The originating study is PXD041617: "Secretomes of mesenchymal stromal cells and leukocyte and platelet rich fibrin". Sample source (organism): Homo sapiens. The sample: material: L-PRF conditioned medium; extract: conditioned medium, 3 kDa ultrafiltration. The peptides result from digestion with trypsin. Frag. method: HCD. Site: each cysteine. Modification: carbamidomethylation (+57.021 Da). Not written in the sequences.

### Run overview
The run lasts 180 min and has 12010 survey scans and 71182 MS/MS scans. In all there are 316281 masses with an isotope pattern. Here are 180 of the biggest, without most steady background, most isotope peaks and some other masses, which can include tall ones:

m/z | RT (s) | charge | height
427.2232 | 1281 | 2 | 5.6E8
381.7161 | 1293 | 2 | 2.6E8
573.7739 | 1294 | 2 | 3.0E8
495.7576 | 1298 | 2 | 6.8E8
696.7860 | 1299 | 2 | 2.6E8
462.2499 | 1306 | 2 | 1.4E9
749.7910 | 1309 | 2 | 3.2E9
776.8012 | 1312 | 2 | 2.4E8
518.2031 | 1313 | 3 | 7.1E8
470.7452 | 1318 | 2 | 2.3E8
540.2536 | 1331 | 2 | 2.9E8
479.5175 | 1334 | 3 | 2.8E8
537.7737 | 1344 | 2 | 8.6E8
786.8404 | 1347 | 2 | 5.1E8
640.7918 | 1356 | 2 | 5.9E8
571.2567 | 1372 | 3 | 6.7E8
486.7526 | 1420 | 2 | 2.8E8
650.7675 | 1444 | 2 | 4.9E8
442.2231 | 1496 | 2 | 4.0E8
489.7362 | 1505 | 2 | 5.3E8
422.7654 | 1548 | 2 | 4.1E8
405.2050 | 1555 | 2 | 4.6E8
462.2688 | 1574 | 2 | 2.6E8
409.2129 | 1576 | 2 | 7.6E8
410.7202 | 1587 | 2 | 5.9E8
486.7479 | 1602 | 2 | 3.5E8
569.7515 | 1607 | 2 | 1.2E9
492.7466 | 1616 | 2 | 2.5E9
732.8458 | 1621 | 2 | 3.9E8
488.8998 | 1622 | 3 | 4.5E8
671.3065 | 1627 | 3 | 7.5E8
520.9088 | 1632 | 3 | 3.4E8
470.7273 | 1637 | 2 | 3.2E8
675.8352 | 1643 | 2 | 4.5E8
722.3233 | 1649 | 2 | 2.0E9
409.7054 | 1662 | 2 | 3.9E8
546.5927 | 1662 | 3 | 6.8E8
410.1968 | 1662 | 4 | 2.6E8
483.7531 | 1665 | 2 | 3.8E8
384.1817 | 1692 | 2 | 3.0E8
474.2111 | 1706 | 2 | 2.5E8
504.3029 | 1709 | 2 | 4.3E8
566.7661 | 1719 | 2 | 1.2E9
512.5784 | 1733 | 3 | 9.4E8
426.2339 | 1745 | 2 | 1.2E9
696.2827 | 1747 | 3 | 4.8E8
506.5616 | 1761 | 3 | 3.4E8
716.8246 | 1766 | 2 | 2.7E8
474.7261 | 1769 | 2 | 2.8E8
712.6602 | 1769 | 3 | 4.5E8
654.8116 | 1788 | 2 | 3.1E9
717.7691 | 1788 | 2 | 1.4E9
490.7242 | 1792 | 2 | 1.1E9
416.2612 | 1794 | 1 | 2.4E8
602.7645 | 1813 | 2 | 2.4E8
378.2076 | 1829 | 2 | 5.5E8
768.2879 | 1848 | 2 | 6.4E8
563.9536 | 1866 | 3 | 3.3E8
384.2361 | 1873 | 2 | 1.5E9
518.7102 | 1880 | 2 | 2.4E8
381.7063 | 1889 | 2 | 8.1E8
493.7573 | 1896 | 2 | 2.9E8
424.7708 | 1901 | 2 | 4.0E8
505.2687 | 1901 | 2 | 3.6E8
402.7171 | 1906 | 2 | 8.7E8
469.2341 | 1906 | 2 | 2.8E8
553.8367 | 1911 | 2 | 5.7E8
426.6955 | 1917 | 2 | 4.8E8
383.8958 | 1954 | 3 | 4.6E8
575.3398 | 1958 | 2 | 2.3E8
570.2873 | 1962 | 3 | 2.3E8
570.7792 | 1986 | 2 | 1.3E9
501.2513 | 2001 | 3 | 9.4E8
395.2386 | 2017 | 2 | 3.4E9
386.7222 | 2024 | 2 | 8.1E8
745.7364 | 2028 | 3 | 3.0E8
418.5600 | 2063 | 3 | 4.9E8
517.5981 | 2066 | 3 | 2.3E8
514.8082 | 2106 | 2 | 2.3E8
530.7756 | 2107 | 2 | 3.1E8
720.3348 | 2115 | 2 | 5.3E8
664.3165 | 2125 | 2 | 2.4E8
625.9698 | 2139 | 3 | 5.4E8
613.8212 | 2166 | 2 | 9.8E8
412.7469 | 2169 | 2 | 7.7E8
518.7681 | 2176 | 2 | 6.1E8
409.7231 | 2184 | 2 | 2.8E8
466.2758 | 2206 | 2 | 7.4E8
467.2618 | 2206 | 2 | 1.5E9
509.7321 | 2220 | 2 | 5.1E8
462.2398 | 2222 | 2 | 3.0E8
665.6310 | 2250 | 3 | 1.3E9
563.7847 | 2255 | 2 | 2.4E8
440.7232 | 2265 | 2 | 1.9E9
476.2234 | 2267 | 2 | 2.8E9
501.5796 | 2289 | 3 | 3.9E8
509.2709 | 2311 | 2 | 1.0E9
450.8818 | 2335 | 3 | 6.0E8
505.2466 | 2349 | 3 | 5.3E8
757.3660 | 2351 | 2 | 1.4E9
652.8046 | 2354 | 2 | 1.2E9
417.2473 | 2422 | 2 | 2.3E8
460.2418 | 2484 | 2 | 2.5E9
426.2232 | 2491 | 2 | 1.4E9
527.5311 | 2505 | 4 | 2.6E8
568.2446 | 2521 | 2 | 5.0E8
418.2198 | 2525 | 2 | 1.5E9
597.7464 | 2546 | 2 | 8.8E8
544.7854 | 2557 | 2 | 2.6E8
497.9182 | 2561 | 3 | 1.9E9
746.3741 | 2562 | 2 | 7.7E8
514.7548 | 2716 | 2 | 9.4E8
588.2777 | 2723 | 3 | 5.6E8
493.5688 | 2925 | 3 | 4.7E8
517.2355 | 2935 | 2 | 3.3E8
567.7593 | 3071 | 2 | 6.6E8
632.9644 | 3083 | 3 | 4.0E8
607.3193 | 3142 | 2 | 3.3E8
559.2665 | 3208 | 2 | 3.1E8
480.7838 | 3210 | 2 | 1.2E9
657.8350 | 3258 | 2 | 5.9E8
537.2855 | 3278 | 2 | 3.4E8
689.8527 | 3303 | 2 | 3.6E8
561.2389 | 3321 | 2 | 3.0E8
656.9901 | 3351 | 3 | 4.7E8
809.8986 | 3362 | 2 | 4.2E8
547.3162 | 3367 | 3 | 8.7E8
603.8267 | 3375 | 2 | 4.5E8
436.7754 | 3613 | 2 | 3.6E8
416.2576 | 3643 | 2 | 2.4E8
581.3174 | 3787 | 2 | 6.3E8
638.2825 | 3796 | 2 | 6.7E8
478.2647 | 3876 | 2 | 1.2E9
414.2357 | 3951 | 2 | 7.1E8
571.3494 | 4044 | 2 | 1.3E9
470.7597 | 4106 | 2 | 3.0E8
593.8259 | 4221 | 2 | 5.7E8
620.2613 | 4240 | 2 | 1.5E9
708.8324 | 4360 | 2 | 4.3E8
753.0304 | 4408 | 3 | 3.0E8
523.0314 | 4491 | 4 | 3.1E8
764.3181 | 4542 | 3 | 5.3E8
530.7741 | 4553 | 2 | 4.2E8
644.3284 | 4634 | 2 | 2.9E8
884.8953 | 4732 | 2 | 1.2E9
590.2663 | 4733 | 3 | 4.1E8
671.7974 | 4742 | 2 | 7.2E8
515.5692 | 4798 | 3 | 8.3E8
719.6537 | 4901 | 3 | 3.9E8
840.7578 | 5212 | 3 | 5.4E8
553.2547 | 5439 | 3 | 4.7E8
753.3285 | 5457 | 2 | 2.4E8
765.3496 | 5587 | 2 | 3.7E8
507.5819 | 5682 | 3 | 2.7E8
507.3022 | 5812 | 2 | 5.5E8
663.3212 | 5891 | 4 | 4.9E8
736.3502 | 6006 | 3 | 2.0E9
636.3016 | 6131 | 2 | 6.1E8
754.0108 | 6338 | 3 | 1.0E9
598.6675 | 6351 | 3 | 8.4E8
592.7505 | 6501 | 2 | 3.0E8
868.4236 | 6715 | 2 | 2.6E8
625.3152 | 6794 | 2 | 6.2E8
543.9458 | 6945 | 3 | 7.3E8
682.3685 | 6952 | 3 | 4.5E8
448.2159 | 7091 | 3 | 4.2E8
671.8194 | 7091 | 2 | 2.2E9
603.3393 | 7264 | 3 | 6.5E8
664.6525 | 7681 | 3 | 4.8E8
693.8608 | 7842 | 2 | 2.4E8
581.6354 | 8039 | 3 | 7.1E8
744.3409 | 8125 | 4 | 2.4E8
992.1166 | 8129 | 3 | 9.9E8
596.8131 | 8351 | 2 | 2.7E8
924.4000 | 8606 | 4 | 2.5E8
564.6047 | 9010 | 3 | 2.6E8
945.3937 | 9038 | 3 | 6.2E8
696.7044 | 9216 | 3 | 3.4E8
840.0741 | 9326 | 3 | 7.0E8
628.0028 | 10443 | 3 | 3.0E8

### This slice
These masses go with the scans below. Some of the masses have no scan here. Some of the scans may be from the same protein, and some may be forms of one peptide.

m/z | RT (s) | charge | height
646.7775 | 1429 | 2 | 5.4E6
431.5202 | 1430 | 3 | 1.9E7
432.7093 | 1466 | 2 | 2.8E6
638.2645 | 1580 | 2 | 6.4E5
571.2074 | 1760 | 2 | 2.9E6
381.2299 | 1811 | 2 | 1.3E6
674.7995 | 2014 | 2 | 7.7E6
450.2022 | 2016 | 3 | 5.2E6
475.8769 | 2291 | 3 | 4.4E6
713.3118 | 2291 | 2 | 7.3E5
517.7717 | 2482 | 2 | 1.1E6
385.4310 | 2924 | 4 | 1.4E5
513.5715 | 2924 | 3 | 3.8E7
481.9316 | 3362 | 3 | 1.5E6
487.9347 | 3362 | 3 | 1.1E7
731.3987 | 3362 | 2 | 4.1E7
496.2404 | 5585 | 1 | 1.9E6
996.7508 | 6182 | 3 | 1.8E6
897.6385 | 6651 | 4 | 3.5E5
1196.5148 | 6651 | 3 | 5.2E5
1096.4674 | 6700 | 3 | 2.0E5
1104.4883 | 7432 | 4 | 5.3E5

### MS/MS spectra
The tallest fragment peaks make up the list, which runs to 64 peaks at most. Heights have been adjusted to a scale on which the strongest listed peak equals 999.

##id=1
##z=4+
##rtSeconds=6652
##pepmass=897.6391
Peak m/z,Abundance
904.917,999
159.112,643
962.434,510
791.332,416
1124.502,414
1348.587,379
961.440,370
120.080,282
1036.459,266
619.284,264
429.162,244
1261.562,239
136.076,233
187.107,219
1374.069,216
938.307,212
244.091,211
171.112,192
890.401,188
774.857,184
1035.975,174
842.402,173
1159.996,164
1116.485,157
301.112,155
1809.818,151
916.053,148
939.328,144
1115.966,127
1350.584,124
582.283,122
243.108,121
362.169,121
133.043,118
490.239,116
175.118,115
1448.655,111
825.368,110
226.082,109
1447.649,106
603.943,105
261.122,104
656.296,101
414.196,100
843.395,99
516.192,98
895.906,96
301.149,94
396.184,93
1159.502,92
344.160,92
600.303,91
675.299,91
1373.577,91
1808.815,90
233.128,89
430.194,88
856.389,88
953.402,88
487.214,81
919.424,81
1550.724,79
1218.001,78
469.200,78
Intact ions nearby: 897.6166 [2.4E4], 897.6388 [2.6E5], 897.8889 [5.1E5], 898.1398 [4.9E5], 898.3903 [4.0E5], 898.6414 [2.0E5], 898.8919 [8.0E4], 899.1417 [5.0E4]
Assignment: SVNEGLNQPTDDSCFDPYTVSHYAVGDEWER
Assignment confidence: 0.99
What each peak is:
| m/z | ion |
|---|---|
| 175.118 | y1 |
| 490.239 | y3 |
| 619.284 | y4 |
| 791.332 | y6 |
| 890.401 | y7 |
| 961.440 | y8 |
| 1124.502 | y9 |
| 1261.562 | y10 |
| 1348.587 | y11 |
| 1447.649 | y12 |
| 774.857 | y13++ |
| 856.389 | y14++ |
| 1808.815 | y15 |
| 904.917 | y15++ |
| 962.434 | y16++ |
| 1035.975 | y17++ |
| 1115.966 | y18++ |
| 1159.502 | y19++ |
| 1373.577 | y23++ |
| 916.053 | y23+++ |
| 187.107 | b2 |
| 301.149 | b3 |
| 430.194 | b4 |
| 487.214 | b5 |
| 600.303 | b6 |
| 842.402 | b8 |
| 895.906 | y15-H2O++ |
| 469.200 | b5-H2O |
| 582.283 | b6-H2O |
| 825.368 | b8-NH3 |
| 159.112 | a2 |
| 171.112 | int GL |
| 226.082 | int NE-H2O |
| 233.128 | int PY-CO |
| 243.108 | int NQ |
| 244.091 | int NE |
| 261.122 | int PY |
| 301.112 | int NEG |
| 344.160 | int PYT-H2O |
| 362.169 | int PYT |
| 414.196 | int NEGL |
| 429.162 | int PTDD |
| 516.192 | int PTDDS |
| 120.080 | immonium F |
| 133.043 | immonium C(cam) |
| 136.076 | immonium Y |
| 1159.996 | y19++ iso1 |
| 1374.069 | y23++ iso1 |
| 1448.655 | y12 iso1 |
| 1809.818 | y15 iso1 |

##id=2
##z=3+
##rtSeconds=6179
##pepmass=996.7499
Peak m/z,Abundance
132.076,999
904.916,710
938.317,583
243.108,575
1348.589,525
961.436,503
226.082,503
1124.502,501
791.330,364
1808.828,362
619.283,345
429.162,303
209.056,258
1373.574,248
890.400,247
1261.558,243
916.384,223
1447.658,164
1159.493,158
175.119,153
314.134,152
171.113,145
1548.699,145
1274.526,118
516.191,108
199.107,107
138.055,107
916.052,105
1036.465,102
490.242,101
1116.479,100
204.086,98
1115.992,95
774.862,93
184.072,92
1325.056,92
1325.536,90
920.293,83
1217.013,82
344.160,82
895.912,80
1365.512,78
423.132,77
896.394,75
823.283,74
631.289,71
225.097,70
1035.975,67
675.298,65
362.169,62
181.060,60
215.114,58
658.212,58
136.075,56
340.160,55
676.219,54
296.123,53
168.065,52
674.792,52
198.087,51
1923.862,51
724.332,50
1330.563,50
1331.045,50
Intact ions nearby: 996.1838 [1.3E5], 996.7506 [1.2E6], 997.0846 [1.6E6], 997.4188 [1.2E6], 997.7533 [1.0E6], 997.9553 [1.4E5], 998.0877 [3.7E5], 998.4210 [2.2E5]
Against scan 1, the neutral mass is about 599.30 Da lighter. The peaks in common include that scan's y12, y13++, y15, y15++, y17++, y19++, y23++ and y23+++. Shifted by that mass: that scan's b8 to 243.108 (b2 here).
Assignment: NQPTDDSCFDPYTVSHYAVGDEWER
Assignment confidence: 0.99
What each peak is:
| m/z | ion |
|---|---|
| 175.119 | y1 |
| 490.242 | y3 |
| 619.283 | y4 |
| 791.330 | y6 |
| 890.400 | y7 |
| 961.436 | y8 |
| 1124.502 | y9 |
| 1261.558 | y10 |
| 631.289 | y10++ |
| 1348.589 | y11 |
| 674.792 | y11++ |
| 1447.658 | y12 |
| 724.332 | y12++ |
| 1548.699 | y13 |
| 774.862 | y13++ |
| 1808.828 | y15 |
| 904.916 | y15++ |
| 1923.862 | y16 |
| 1035.975 | y17++ |
| 1115.992 | y18++ |
| 1159.493 | y19++ |
| 1217.013 | y20++ |
| 1274.526 | y21++ |
| 1325.056 | y22++ |
| 1373.574 | y23++ |
| 916.052 | y23+++ |
| 243.108 | b2 |
| 340.160 | b3 |
| 1330.563 | y11-H2O |
| 895.912 | y15-H2O++ |
| 896.394 | y15-NH3++ |
| 225.097 | b2-H2O |
| 226.082 | b2-NH3 |
| 215.114 | a2 |
| 171.113 | int AV |
| 199.107 | int PT |
| 296.123 | int PTD-H2O |
| 314.134 | int PTD |
| 344.160 | int PYT-H2O |
| 362.169 | int PYT |
| 423.132 | int CFD |
| 429.162 | int PTDD |
| 516.191 | int PTDDS |
| 676.219 | int PTDDSC |
| 136.075 | immonium Y |
| 675.298 | y11++ iso1 |
| 916.384 | y23+++ iso1 |

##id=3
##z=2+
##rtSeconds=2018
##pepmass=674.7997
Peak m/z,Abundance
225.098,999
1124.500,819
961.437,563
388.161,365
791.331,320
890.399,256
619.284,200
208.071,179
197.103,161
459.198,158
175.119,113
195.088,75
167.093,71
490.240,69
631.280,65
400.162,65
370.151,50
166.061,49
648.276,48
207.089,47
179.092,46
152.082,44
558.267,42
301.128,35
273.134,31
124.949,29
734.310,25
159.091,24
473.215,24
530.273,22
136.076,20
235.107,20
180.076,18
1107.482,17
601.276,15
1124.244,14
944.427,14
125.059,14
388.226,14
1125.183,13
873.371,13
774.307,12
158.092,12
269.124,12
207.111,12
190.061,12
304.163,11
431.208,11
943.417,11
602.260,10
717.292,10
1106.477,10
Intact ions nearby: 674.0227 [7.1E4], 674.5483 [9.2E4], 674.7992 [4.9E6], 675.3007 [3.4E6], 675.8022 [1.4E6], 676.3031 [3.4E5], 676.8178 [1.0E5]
Against scan 2, this peptide measures about 1639.64 Da lighter. Shared peaks include that scan's y1, y3, y4, y6, y7, y8, y9 and y10++.
Assignment: SHYAVGDEWER
Assignment confidence: 0.99
What each peak is:
| m/z | ion |
|---|---|
| 175.119 | y1 |
| 304.163 | y2 |
| 490.240 | y3 |
| 619.284 | y4 |
| 734.310 | y5 |
| 791.331 | y6 |
| 890.399 | y7 |
| 961.437 | y8 |
| 1124.500 | y9 |
| 631.280 | y10++ |
| 225.098 | b2 |
| 388.161 | b3 |
| 459.198 | b4 |
| 558.267 | b5 |
| 158.092 | y1-NH3 |
| 473.215 | y3-NH3 |
| 601.276 | y4-H2O |
| 602.260 | y4-NH3 |
| 774.307 | y6-NH3 |
| 873.371 | y7-NH3 |
| 943.417 | y8-H2O |
| 1107.482 | y9-NH3 |
| 207.089 | b2-H2O |
| 370.151 | b3-H2O |
| 197.103 | a2 |
| 530.273 | a5 |
| 207.111 | int YA-CO |
| 235.107 | int YA |
| 273.134 | int HY-CO |
| 301.128 | int HY |
| 136.076 | immonium Y |
| 159.091 | immonium W |

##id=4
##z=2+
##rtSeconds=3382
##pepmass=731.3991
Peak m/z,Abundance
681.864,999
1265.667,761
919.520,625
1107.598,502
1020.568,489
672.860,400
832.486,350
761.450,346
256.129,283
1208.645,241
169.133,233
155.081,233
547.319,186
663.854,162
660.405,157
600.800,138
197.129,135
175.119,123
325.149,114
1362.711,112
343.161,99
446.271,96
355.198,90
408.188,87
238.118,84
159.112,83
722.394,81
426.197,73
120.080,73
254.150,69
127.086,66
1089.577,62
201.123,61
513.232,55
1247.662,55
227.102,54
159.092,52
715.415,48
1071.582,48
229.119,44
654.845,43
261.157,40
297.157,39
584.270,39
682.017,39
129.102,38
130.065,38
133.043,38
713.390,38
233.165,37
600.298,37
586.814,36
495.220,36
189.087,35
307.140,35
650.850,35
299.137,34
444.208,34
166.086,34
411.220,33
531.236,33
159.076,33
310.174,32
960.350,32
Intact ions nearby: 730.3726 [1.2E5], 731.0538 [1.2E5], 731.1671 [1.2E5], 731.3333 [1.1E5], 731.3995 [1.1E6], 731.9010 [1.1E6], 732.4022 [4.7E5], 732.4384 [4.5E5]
Assignment: VPGTSTSATLTGLTR
Assignment confidence: 0.99
What each peak is:
| m/z | ion |
|---|---|
| 175.119 | y1 |
| 446.271 | y4 |
| 547.319 | y5 |
| 660.405 | y6 |
| 761.450 | y7 |
| 832.486 | y8 |
| 919.520 | y9 |
| 1020.568 | y10 |
| 1107.598 | y11 |
| 1208.645 | y12 |
| 1265.667 | y13 |
| 1362.711 | y14 |
| 681.864 | y14++ |
| 197.129 | b2 |
| 254.150 | b3 |
| 355.198 | b4 |
| 1247.662 | y13-H2O |
| 672.860 | y14-H2O++ |
| 169.133 | a2 |
| 722.394 | parent-H2O++ |
| 127.086 | int PG-CO |
| 155.081 | int PG |
| 159.076 | int GT |
| 189.087 | int TS |
| 238.118 | int PGT-H2O |
| 256.129 | int PGT |
| 343.161 | int PGTS |
| 444.208 | int PGTST |
| 531.236 | int PGTSTS |

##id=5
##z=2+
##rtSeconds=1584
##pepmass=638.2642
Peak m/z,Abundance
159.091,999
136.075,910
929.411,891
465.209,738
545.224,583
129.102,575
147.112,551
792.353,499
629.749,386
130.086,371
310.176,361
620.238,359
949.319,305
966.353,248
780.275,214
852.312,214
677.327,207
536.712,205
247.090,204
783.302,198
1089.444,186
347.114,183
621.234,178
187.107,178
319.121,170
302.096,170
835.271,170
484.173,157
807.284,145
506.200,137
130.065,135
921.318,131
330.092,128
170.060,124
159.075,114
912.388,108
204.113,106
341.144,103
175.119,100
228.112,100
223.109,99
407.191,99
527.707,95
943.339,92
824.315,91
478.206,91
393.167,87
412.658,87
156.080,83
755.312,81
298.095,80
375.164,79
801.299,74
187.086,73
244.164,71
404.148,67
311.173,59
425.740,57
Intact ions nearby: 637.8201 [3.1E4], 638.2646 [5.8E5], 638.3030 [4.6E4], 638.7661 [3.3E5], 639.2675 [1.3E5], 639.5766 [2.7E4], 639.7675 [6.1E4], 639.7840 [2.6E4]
Assignment: WCHDN(-nh3)GVNYK
Assignment confidence: 0.50
Other possibilities: WCHDNGVN(-nh3)YK, 0.20
Localization is not certain.
What each peak is (first sequence):
| m/z | ion |
|---|---|
| 147.112 | y1 |
| 310.176 | y2 |
| 677.327 | y6 |
| 792.353 | y7 |
| 929.411 | y8 |
| 465.209 | y8++ |
| 1089.444 | y9 |
| 545.224 | y9++ |
| 347.114 | b2 |
| 484.173 | b3 |
| 852.312 | b7 |
| 966.353 | b8 |
| 129.102 | y1-H2O |
| 130.086 | y1-NH3 |
| 407.191 | y3-NH3 |
| 912.388 | y8-NH3 |
| 536.712 | y9-NH3++ |
| 949.319 | b8-NH3 |
| 319.121 | a2 |
| 824.315 | a7 |
| 629.749 | parent-NH3++ |
| 298.095 | int CH |
| 136.075 | immonium Y |
| 159.091 | immonium W |

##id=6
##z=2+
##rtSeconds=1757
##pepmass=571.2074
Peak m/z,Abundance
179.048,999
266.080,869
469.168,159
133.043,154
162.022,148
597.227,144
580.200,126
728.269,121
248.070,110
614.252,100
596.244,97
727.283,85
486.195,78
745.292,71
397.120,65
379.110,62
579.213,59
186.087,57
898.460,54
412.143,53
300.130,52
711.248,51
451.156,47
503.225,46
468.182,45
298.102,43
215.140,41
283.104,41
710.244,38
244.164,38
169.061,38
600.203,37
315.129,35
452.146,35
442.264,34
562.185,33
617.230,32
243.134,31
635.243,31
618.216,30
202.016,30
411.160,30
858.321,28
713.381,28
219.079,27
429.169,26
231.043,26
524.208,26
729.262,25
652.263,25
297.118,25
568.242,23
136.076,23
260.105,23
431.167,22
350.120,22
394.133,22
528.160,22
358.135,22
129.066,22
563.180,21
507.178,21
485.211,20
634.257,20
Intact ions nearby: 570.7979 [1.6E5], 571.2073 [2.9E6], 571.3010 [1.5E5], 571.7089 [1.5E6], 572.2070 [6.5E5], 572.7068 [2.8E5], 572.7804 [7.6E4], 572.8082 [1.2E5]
Assignment: QGENGQMMSC
Assignment confidence: 0.99
What each peak is:
| m/z | ion |
|---|---|
| 179.048 | y1 |
| 266.080 | y2 |
| 397.120 | y3 |
| 528.160 | y4 |
| 186.087 | b2 |
| 315.129 | b3 |
| 429.169 | b4 |
| 486.195 | b5 |
| 614.252 | b6 |
| 745.292 | b7 |
| 248.070 | y2-H2O |
| 379.110 | y3-H2O |
| 169.061 | b2-NH3 |
| 297.118 | b3-H2O |
| 298.102 | b3-NH3 |
| 411.160 | b4-H2O |
| 412.143 | b4-NH3 |
| 468.182 | b5-H2O |
| 469.168 | b5-NH3 |
| 596.244 | b6-H2O |
| 597.227 | b6-NH3 |
| 727.283 | b7-H2O |
| 728.269 | b7-NH3 |
| 858.321 | b8-H2O |
| 219.079 | int MS |
| 260.105 | int QM |
| 300.130 | int NGQ |
| 350.120 | int MMS |
| 358.135 | int GENG |
| 431.167 | int NGQM |
| 133.043 | immonium C(cam) |

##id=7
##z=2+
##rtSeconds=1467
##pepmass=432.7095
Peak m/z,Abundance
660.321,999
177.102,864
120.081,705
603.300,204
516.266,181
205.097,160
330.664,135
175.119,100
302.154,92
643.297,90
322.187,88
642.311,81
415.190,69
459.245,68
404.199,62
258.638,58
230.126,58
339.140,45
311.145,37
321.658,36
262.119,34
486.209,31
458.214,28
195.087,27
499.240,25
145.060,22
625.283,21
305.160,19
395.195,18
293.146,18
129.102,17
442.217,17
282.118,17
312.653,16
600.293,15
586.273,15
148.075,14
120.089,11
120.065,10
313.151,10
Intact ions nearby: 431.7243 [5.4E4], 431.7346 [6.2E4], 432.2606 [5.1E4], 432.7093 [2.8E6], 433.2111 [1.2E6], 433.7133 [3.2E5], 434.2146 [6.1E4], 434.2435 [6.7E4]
Assignment: GFGSGHFR
Assignment confidence: 0.99
What each peak is:
| m/z | ion |
|---|---|
| 175.119 | y1 |
| 322.187 | y2 |
| 459.245 | y3 |
| 516.266 | y4 |
| 258.638 | y4++ |
| 603.300 | y5 |
| 302.154 | y5++ |
| 660.321 | y6 |
| 330.664 | y6++ |
| 404.199 | y7++ |
| 205.097 | b2 |
| 262.119 | b3 |
| 305.160 | y2-NH3 |
| 442.217 | y3-NH3 |
| 499.240 | y4-NH3 |
| 586.273 | y5-NH3 |
| 293.146 | y5-H2O++ |
| 642.311 | y6-H2O |
| 643.297 | y6-NH3 |
| 321.658 | y6-H2O++ |
| 395.195 | y7-H2O++ |
| 177.102 | a2 |
| 145.060 | int GS |
| 195.087 | int GH |
| 282.118 | int SGH |
| 339.140 | int GSGH |
| 120.081 | immonium F |

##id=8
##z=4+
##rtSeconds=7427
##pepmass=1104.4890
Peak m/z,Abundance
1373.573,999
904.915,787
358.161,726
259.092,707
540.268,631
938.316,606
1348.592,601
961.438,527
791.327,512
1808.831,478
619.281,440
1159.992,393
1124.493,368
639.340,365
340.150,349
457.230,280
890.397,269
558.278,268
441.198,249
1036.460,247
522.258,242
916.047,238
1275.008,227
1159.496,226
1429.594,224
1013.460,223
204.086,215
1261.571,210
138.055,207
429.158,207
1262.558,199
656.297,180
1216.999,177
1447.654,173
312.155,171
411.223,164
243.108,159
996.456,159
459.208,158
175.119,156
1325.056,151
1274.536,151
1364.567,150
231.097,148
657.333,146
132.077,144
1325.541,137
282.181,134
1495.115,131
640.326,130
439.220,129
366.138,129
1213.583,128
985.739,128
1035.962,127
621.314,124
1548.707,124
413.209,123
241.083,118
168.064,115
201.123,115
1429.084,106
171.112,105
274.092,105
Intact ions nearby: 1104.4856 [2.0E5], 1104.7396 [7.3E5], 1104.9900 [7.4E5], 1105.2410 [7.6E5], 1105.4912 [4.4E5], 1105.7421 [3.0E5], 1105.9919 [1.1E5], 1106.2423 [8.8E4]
Compared with scan 1, the neutral mass is about 827.40 Da heavier. Recurring here: that scan's y11, y12, y15, y15++, y17++, y19++, y23++ and y23+++.
Assignment: EEVVTVGNSVNEGLNQPTDDSCFDPYTVSHYAVGDEWER
Assignment confidence: 0.99
What each peak is:
| m/z | ion |
|---|---|
| 175.119 | y1 |
| 619.281 | y4 |
| 791.327 | y6 |
| 890.397 | y7 |
| 961.438 | y8 |
| 1124.493 | y9 |
| 1261.571 | y10 |
| 1348.592 | y11 |
| 1447.654 | y12 |
| 1548.707 | y13 |
| 1808.831 | y15 |
| 904.915 | y15++ |
| 1035.962 | y17++ |
| 1159.496 | y19++ |
| 1216.999 | y20++ |
| 1274.536 | y21++ |
| 1325.056 | y22++ |
| 1373.573 | y23++ |
| 916.047 | y23+++ |
| 259.092 | b2 |
| 358.161 | b3 |
| 457.230 | b4 |
| 558.278 | b5 |
| 1364.567 | y23-H2O++ |
| 1429.084 | y24-NH3++ |
| 241.083 | b2-H2O |
| 340.150 | b3-H2O |
| 439.220 | b4-H2O |
| 540.268 | b5-H2O |
| 639.340 | b6-H2O |
| 231.097 | a2 |
| 171.112 | int GL |
| 201.123 | int VT |
| 243.108 | int NQ |
| 1036.460 | y17++ iso1 |
| 1159.992 | y19++ iso1 |
| 1429.594 | y24-NH3++ iso1 |

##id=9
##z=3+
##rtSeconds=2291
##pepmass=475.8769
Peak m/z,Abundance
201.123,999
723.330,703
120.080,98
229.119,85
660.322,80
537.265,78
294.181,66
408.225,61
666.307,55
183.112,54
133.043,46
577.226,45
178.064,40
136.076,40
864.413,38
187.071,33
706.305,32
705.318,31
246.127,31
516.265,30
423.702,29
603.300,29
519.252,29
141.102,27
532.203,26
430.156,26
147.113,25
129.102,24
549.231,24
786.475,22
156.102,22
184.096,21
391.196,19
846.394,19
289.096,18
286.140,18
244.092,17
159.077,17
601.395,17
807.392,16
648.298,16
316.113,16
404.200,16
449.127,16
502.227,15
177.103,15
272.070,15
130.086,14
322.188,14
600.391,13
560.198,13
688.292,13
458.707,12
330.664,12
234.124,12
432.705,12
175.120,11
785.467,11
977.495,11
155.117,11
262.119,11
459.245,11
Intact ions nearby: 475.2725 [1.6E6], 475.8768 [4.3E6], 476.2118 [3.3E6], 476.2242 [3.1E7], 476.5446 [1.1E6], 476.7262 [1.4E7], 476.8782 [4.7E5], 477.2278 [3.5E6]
Relative to scan 7, the neutral mass is about 561.20 Da heavier. Recurring here: that scan's y1, y2, y3, y4, y5, y6, y6++ and y7++.
Assignment: CQCLGFGSGHFR
Assignment confidence: 0.99
What each peak is:
| m/z | ion |
|---|---|
| 175.120 | y1 |
| 322.188 | y2 |
| 459.245 | y3 |
| 516.265 | y4 |
| 603.300 | y5 |
| 660.322 | y6 |
| 330.664 | y6++ |
| 807.392 | y7 |
| 404.200 | y7++ |
| 864.413 | y8 |
| 432.705 | y8++ |
| 977.495 | y9 |
| 289.096 | b2 |
| 449.127 | b3 |
| 846.394 | y8-H2O |
| 423.702 | y8-H2O++ |
| 272.070 | b2-NH3 |
| 133.043 | a1 |
| 120.080 | immonium F |

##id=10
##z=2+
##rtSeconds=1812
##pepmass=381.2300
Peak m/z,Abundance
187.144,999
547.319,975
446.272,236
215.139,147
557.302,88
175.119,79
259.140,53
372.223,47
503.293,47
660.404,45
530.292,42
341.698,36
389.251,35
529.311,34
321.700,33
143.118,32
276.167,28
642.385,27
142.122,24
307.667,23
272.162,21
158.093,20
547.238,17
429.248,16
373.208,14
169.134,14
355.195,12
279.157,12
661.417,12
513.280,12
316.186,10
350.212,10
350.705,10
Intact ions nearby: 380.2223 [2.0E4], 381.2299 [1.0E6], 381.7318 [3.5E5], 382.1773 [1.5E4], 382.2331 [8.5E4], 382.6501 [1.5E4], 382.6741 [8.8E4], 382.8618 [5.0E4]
Relative to scan 4, this peptide measures about 700.34 Da lighter. Shared peaks include that scan's y1, y4, y5 and y6.
Assignment: TLTGLTR
Assignment confidence: 0.99
What each peak is:
| m/z | ion |
|---|---|
| 175.119 | y1 |
| 276.167 | y2 |
| 389.251 | y3 |
| 446.272 | y4 |
| 547.319 | y5 |
| 660.404 | y6 |
| 215.139 | b2 |
| 316.186 | b3 |
| 373.208 | b4 |
| 158.093 | y1-NH3 |
| 259.140 | y2-NH3 |
| 429.248 | y4-NH3 |
| 529.311 | y5-H2O |
| 530.292 | y5-NH3 |
| 321.700 | y6-H2O++ |
| 355.195 | b4-H2O |
| 187.144 | a2 |
| 372.223 | parent-H2O++ |
| 272.162 | int LTG |

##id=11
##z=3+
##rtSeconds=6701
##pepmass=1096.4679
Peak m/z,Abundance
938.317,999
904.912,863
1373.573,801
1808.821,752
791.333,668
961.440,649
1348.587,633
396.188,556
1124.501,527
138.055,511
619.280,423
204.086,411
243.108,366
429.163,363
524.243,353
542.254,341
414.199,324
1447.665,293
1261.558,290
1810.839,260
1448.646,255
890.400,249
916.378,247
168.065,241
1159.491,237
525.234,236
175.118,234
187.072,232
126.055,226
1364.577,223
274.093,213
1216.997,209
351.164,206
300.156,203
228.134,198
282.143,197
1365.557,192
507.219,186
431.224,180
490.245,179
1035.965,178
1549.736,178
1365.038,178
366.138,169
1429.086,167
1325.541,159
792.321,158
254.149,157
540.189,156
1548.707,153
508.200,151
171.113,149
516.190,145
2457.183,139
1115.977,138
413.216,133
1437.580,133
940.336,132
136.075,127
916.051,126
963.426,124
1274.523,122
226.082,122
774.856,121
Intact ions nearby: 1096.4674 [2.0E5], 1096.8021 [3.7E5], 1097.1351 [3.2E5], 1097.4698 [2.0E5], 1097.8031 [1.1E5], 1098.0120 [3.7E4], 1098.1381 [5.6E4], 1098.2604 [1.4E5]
Relative to scan 2, this peptide measures about 299.15 Da heavier. Shared peaks include scan 2's y15, y15++, y17++, y18++, y19++, y20++, y21++ and y23++. Moved by the same mass: that scan's b2 to 542.254 (b5 here).
Assignment: EGLNQPTDDSCFDPYTVSHYAVGDEWER
Assignment confidence: 0.99
What each peak is:
| m/z | ion |
|---|---|
| 175.118 | y1 |
| 490.245 | y3 |
| 619.280 | y4 |
| 791.333 | y6 |
| 890.400 | y7 |
| 961.440 | y8 |
| 1124.501 | y9 |
| 1261.558 | y10 |
| 1348.587 | y11 |
| 1447.665 | y12 |
| 1548.707 | y13 |
| 774.856 | y13++ |
| 1808.821 | y15 |
| 904.912 | y15++ |
| 1035.965 | y17++ |
| 1115.977 | y18++ |
| 1159.491 | y19++ |
| 1216.997 | y20++ |
| 1274.523 | y21++ |
| 1373.573 | y23++ |
| 187.072 | b2 |
| 300.156 | b3 |
| 414.199 | b4 |
| 542.254 | b5 |
| 1364.577 | y23-H2O++ |
| 1429.086 | y24-NH3++ |
| 282.143 | b3-H2O |
| 396.188 | b4-H2O |
| 524.243 | b5-H2O |
| 525.234 | b5-NH3 |
| 171.113 | int GL |
| 228.134 | int LN |
| 243.108 | int NQ |
| 413.216 | int GLNQ |
| 429.163 | int PTDD |
| 516.190 | int PTDDS |
| 136.075 | immonium Y |

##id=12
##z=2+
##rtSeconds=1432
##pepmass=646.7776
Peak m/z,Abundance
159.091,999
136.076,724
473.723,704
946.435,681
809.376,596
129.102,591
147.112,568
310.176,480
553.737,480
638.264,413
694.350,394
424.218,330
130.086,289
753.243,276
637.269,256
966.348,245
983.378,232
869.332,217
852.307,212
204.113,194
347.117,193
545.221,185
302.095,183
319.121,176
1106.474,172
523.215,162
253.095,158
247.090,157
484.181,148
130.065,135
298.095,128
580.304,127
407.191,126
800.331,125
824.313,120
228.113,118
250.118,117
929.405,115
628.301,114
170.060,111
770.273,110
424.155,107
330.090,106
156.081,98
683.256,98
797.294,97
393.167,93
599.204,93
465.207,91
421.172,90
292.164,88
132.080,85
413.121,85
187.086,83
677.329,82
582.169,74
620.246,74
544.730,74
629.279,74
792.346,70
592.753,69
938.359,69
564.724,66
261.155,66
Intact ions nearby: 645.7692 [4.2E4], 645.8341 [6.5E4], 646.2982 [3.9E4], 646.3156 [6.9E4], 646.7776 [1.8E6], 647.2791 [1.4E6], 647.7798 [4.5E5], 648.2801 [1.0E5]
Assignment: WCHDNGVNYK
Assignment confidence: 0.99
What each peak is:
| m/z | ion |
|---|---|
| 147.112 | y1 |
| 310.176 | y2 |
| 424.218 | y3 |
| 580.304 | y5 |
| 694.350 | y6 |
| 809.376 | y7 |
| 946.435 | y8 |
| 473.723 | y8++ |
| 1106.474 | y9 |
| 553.737 | y9++ |
| 347.117 | b2 |
| 484.181 | b3 |
| 599.204 | b4 |
| 770.273 | b6 |
| 869.332 | b7 |
| 983.378 | b8 |
| 129.102 | y1-H2O |
| 130.086 | y1-NH3 |
| 292.164 | y2-H2O |
| 407.191 | y3-NH3 |
| 677.329 | y6-NH3 |
| 792.346 | y7-NH3 |
| 929.405 | y8-NH3 |
| 465.207 | y8-NH3++ |
| 544.730 | y9-H2O++ |
| 545.221 | y9-NH3++ |
| 753.243 | b6-NH3 |
| 852.307 | b7-NH3 |
| 966.348 | b8-NH3 |
| 564.724 | b9-H2O++ |
| 319.121 | a2 |
| 638.264 | parent-NH3++ |
| 253.095 | int HD |
| 298.095 | int CH |
| 413.121 | int CHD |
| 424.155 | int HDNG |
| 136.076 | immonium Y |
| 159.091 | immonium W |

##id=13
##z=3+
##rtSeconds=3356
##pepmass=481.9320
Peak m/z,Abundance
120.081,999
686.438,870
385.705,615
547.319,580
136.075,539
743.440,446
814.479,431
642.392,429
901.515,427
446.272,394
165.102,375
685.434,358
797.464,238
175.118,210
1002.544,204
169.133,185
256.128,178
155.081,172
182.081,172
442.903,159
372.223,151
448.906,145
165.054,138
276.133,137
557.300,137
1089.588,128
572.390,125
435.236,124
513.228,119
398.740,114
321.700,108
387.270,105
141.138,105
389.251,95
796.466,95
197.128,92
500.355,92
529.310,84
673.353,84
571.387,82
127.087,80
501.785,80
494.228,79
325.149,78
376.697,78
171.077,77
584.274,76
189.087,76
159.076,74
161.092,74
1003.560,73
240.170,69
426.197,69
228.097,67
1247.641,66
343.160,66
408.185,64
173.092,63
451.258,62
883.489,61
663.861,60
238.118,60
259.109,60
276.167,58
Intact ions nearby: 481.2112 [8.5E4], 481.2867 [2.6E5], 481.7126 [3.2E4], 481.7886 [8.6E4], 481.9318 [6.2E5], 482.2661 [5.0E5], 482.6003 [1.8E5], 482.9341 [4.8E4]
Assignment: VPGTSTSATLT(-h2o)GLTR
Assignment confidence: 0.20
Other possibilities: VPGTSTSAT(-h2o)LTGLTR, 0.15
Localization is not certain.
What each peak is (first sequence):
| m/z | ion |
|---|---|
| 175.118 | y1 |
| 276.167 | y2 |
| 389.251 | y3 |
| 446.272 | y4 |
| 529.310 | y5 |
| 642.392 | y6 |
| 321.700 | y6++ |
| 743.440 | y7 |
| 372.223 | y7++ |
| 814.479 | y8 |
| 901.515 | y9 |
| 451.258 | y9++ |
| 1002.544 | y10 |
| 501.785 | y10++ |
| 1089.588 | y11 |
| 1247.641 | y13 |
| 448.906 | y14+++ |
| 197.128 | b2 |
| 796.466 | y8-H2O |
| 398.740 | y8-H2O++ |
| 883.489 | y9-H2O |
| 663.861 | y14-H2O++ |
| 169.133 | a2 |
| 238.118 | int PGT-H2O |
| 256.128 | int PGT |
| 343.160 | int PGTS |

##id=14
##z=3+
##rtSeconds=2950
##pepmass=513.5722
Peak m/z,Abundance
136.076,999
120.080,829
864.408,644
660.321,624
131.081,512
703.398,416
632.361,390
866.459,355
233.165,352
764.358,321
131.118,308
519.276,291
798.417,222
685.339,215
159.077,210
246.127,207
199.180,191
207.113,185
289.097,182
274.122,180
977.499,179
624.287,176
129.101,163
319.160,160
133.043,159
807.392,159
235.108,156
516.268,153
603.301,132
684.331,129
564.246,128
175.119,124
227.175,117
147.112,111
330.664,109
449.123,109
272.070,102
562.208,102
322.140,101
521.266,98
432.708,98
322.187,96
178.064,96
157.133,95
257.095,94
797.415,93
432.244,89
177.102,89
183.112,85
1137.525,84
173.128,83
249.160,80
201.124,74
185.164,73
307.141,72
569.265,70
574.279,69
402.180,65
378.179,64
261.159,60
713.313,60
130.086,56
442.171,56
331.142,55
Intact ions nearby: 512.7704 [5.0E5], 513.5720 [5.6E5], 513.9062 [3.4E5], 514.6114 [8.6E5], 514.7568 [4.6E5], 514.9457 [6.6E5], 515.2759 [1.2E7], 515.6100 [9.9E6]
Relative to scan 9, this peptide measures about 113.09 Da heavier. Shared peaks include scan 9's y4, y5, y6, y6++, y7, y8, y8++ and y9. Moved by the same mass: that scan's b2 to 402.180 (b3 here), b3 to 562.208 (b4 here).
Assignment: LCQCLGFGSGHFR
Assignment confidence: 0.99
What each peak is:
| m/z | ion |
|---|---|
| 175.119 | y1 |
| 322.187 | y2 |
| 516.268 | y4 |
| 603.301 | y5 |
| 660.321 | y6 |
| 330.664 | y6++ |
| 807.392 | y7 |
| 864.408 | y8 |
| 432.708 | y8++ |
| 977.499 | y9 |
| 1137.525 | y10 |
| 569.265 | y10++ |
| 713.313 | y12++ |
| 274.122 | b2 |
| 402.180 | b3 |
| 562.208 | b4 |
| 624.287 | y11-H2O++ |
| 246.127 | a2 |
| 331.142 | int CLG |
| 120.080 | immonium F |
| 133.043 | immonium C(cam) |

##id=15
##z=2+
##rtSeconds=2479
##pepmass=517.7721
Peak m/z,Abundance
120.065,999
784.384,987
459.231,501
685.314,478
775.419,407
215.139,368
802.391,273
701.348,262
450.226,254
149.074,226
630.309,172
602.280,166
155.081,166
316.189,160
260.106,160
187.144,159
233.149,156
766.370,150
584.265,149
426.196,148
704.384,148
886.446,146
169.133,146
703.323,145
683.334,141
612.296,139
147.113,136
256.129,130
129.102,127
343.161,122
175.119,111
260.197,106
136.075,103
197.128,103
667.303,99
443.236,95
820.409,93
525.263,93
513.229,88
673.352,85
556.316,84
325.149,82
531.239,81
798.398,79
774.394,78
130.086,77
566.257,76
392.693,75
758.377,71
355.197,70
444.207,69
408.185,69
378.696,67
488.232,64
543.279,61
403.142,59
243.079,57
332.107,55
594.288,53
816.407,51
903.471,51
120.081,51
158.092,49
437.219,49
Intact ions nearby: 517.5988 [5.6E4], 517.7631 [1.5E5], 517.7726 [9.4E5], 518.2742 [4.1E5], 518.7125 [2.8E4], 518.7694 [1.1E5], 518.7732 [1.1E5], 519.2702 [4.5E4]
Relative to scan 4, this peptide measures about 427.25 Da lighter. Recurring here: scan 4's b2 and b4. Shifted by that mass: scan 4's y5 to 120.065 (y1 here), y6 to 233.149 (y2 here).
Assignment: VPGTSTSATLT
Assignment confidence: 0.98
What each peak is:
| m/z | ion |
|---|---|
| 120.065 | y1 |
| 233.149 | y2 |
| 197.128 | b2 |
| 355.197 | b4 |
| 543.279 | b6 |
| 630.309 | b7 |
| 701.348 | b8 |
| 802.391 | b9 |
| 215.139 | y2-H2O |
| 316.189 | y3-H2O |
| 820.409 | y9-H2O |
| 525.263 | b6-H2O |
| 612.296 | b7-H2O |
| 683.334 | b8-H2O |
| 784.384 | b9-H2O |
| 169.133 | a2 |
| 673.352 | a8 |
| 774.394 | a9 |
| 155.081 | int PG |
| 256.129 | int PGT |
| 343.161 | int PGTS |
| 444.207 | int PGTST |
| 531.239 | int PGTSTS |

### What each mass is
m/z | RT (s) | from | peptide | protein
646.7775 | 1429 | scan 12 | WCHDNGVNYK | FN1
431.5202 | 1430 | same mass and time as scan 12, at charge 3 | WCHDNGVNYK | FN1
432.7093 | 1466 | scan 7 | GFGSGHFR | FN1
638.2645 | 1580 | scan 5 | WCHDN(-nh3)GVNYK (uncertain) | FN1, if the peptide is right
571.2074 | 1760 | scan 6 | QGENGQMMSC | FN1
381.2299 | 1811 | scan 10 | TLTGLTR | FN1
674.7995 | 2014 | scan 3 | SHYAVGDEWER | FN1
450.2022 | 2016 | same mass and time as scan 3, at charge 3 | SHYAVGDEWER | FN1
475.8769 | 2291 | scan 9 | CQCLGFGSGHFR | FN1
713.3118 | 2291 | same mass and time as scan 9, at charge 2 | CQCLGFGSGHFR | FN1
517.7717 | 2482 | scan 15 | VPGTSTSATLT | FN1
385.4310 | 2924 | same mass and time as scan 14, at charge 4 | LCQCLGFGSGHFR | FN1
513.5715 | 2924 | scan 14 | LCQCLGFGSGHFR | FN1
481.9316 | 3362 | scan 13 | VPGTSTSATLT(-h2o)GLTR (only a guess) | FN1, if the peptide is right
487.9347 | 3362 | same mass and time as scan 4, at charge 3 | VPGTSTSATLTGLTR | FN1
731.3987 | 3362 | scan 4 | VPGTSTSATLTGLTR | FN1
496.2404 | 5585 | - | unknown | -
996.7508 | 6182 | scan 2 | NQPTDDSCFDPYTVSHYAVGDEWER | FN1
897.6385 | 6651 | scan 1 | SVNEGLNQPTDDSCFDPYTVSHYAVGDEWER | FN1
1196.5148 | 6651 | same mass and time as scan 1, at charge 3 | SVNEGLNQPTDDSCFDPYTVSHYAVGDEWER | FN1
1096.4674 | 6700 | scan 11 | EGLNQPTDDSCFDPYTVSHYAVGDEWER | FN1
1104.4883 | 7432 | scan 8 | EEVVTVGNSVNEGLNQPTDDSCFDPYTVSHYAVGDEWER | FN1

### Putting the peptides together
- Scans 1, 2, 3, 4, 6, 7, 8, 9, 10, 11, 12, 14 and 15: 13 peptides of Fibronectin (FN1, P02751). These scans cover residues 2241-2255, 2276-2314, 2323-2335, 2341-2350 and 2358-2367 of its 2477 residues. Scans 5 and 13 may belong here too.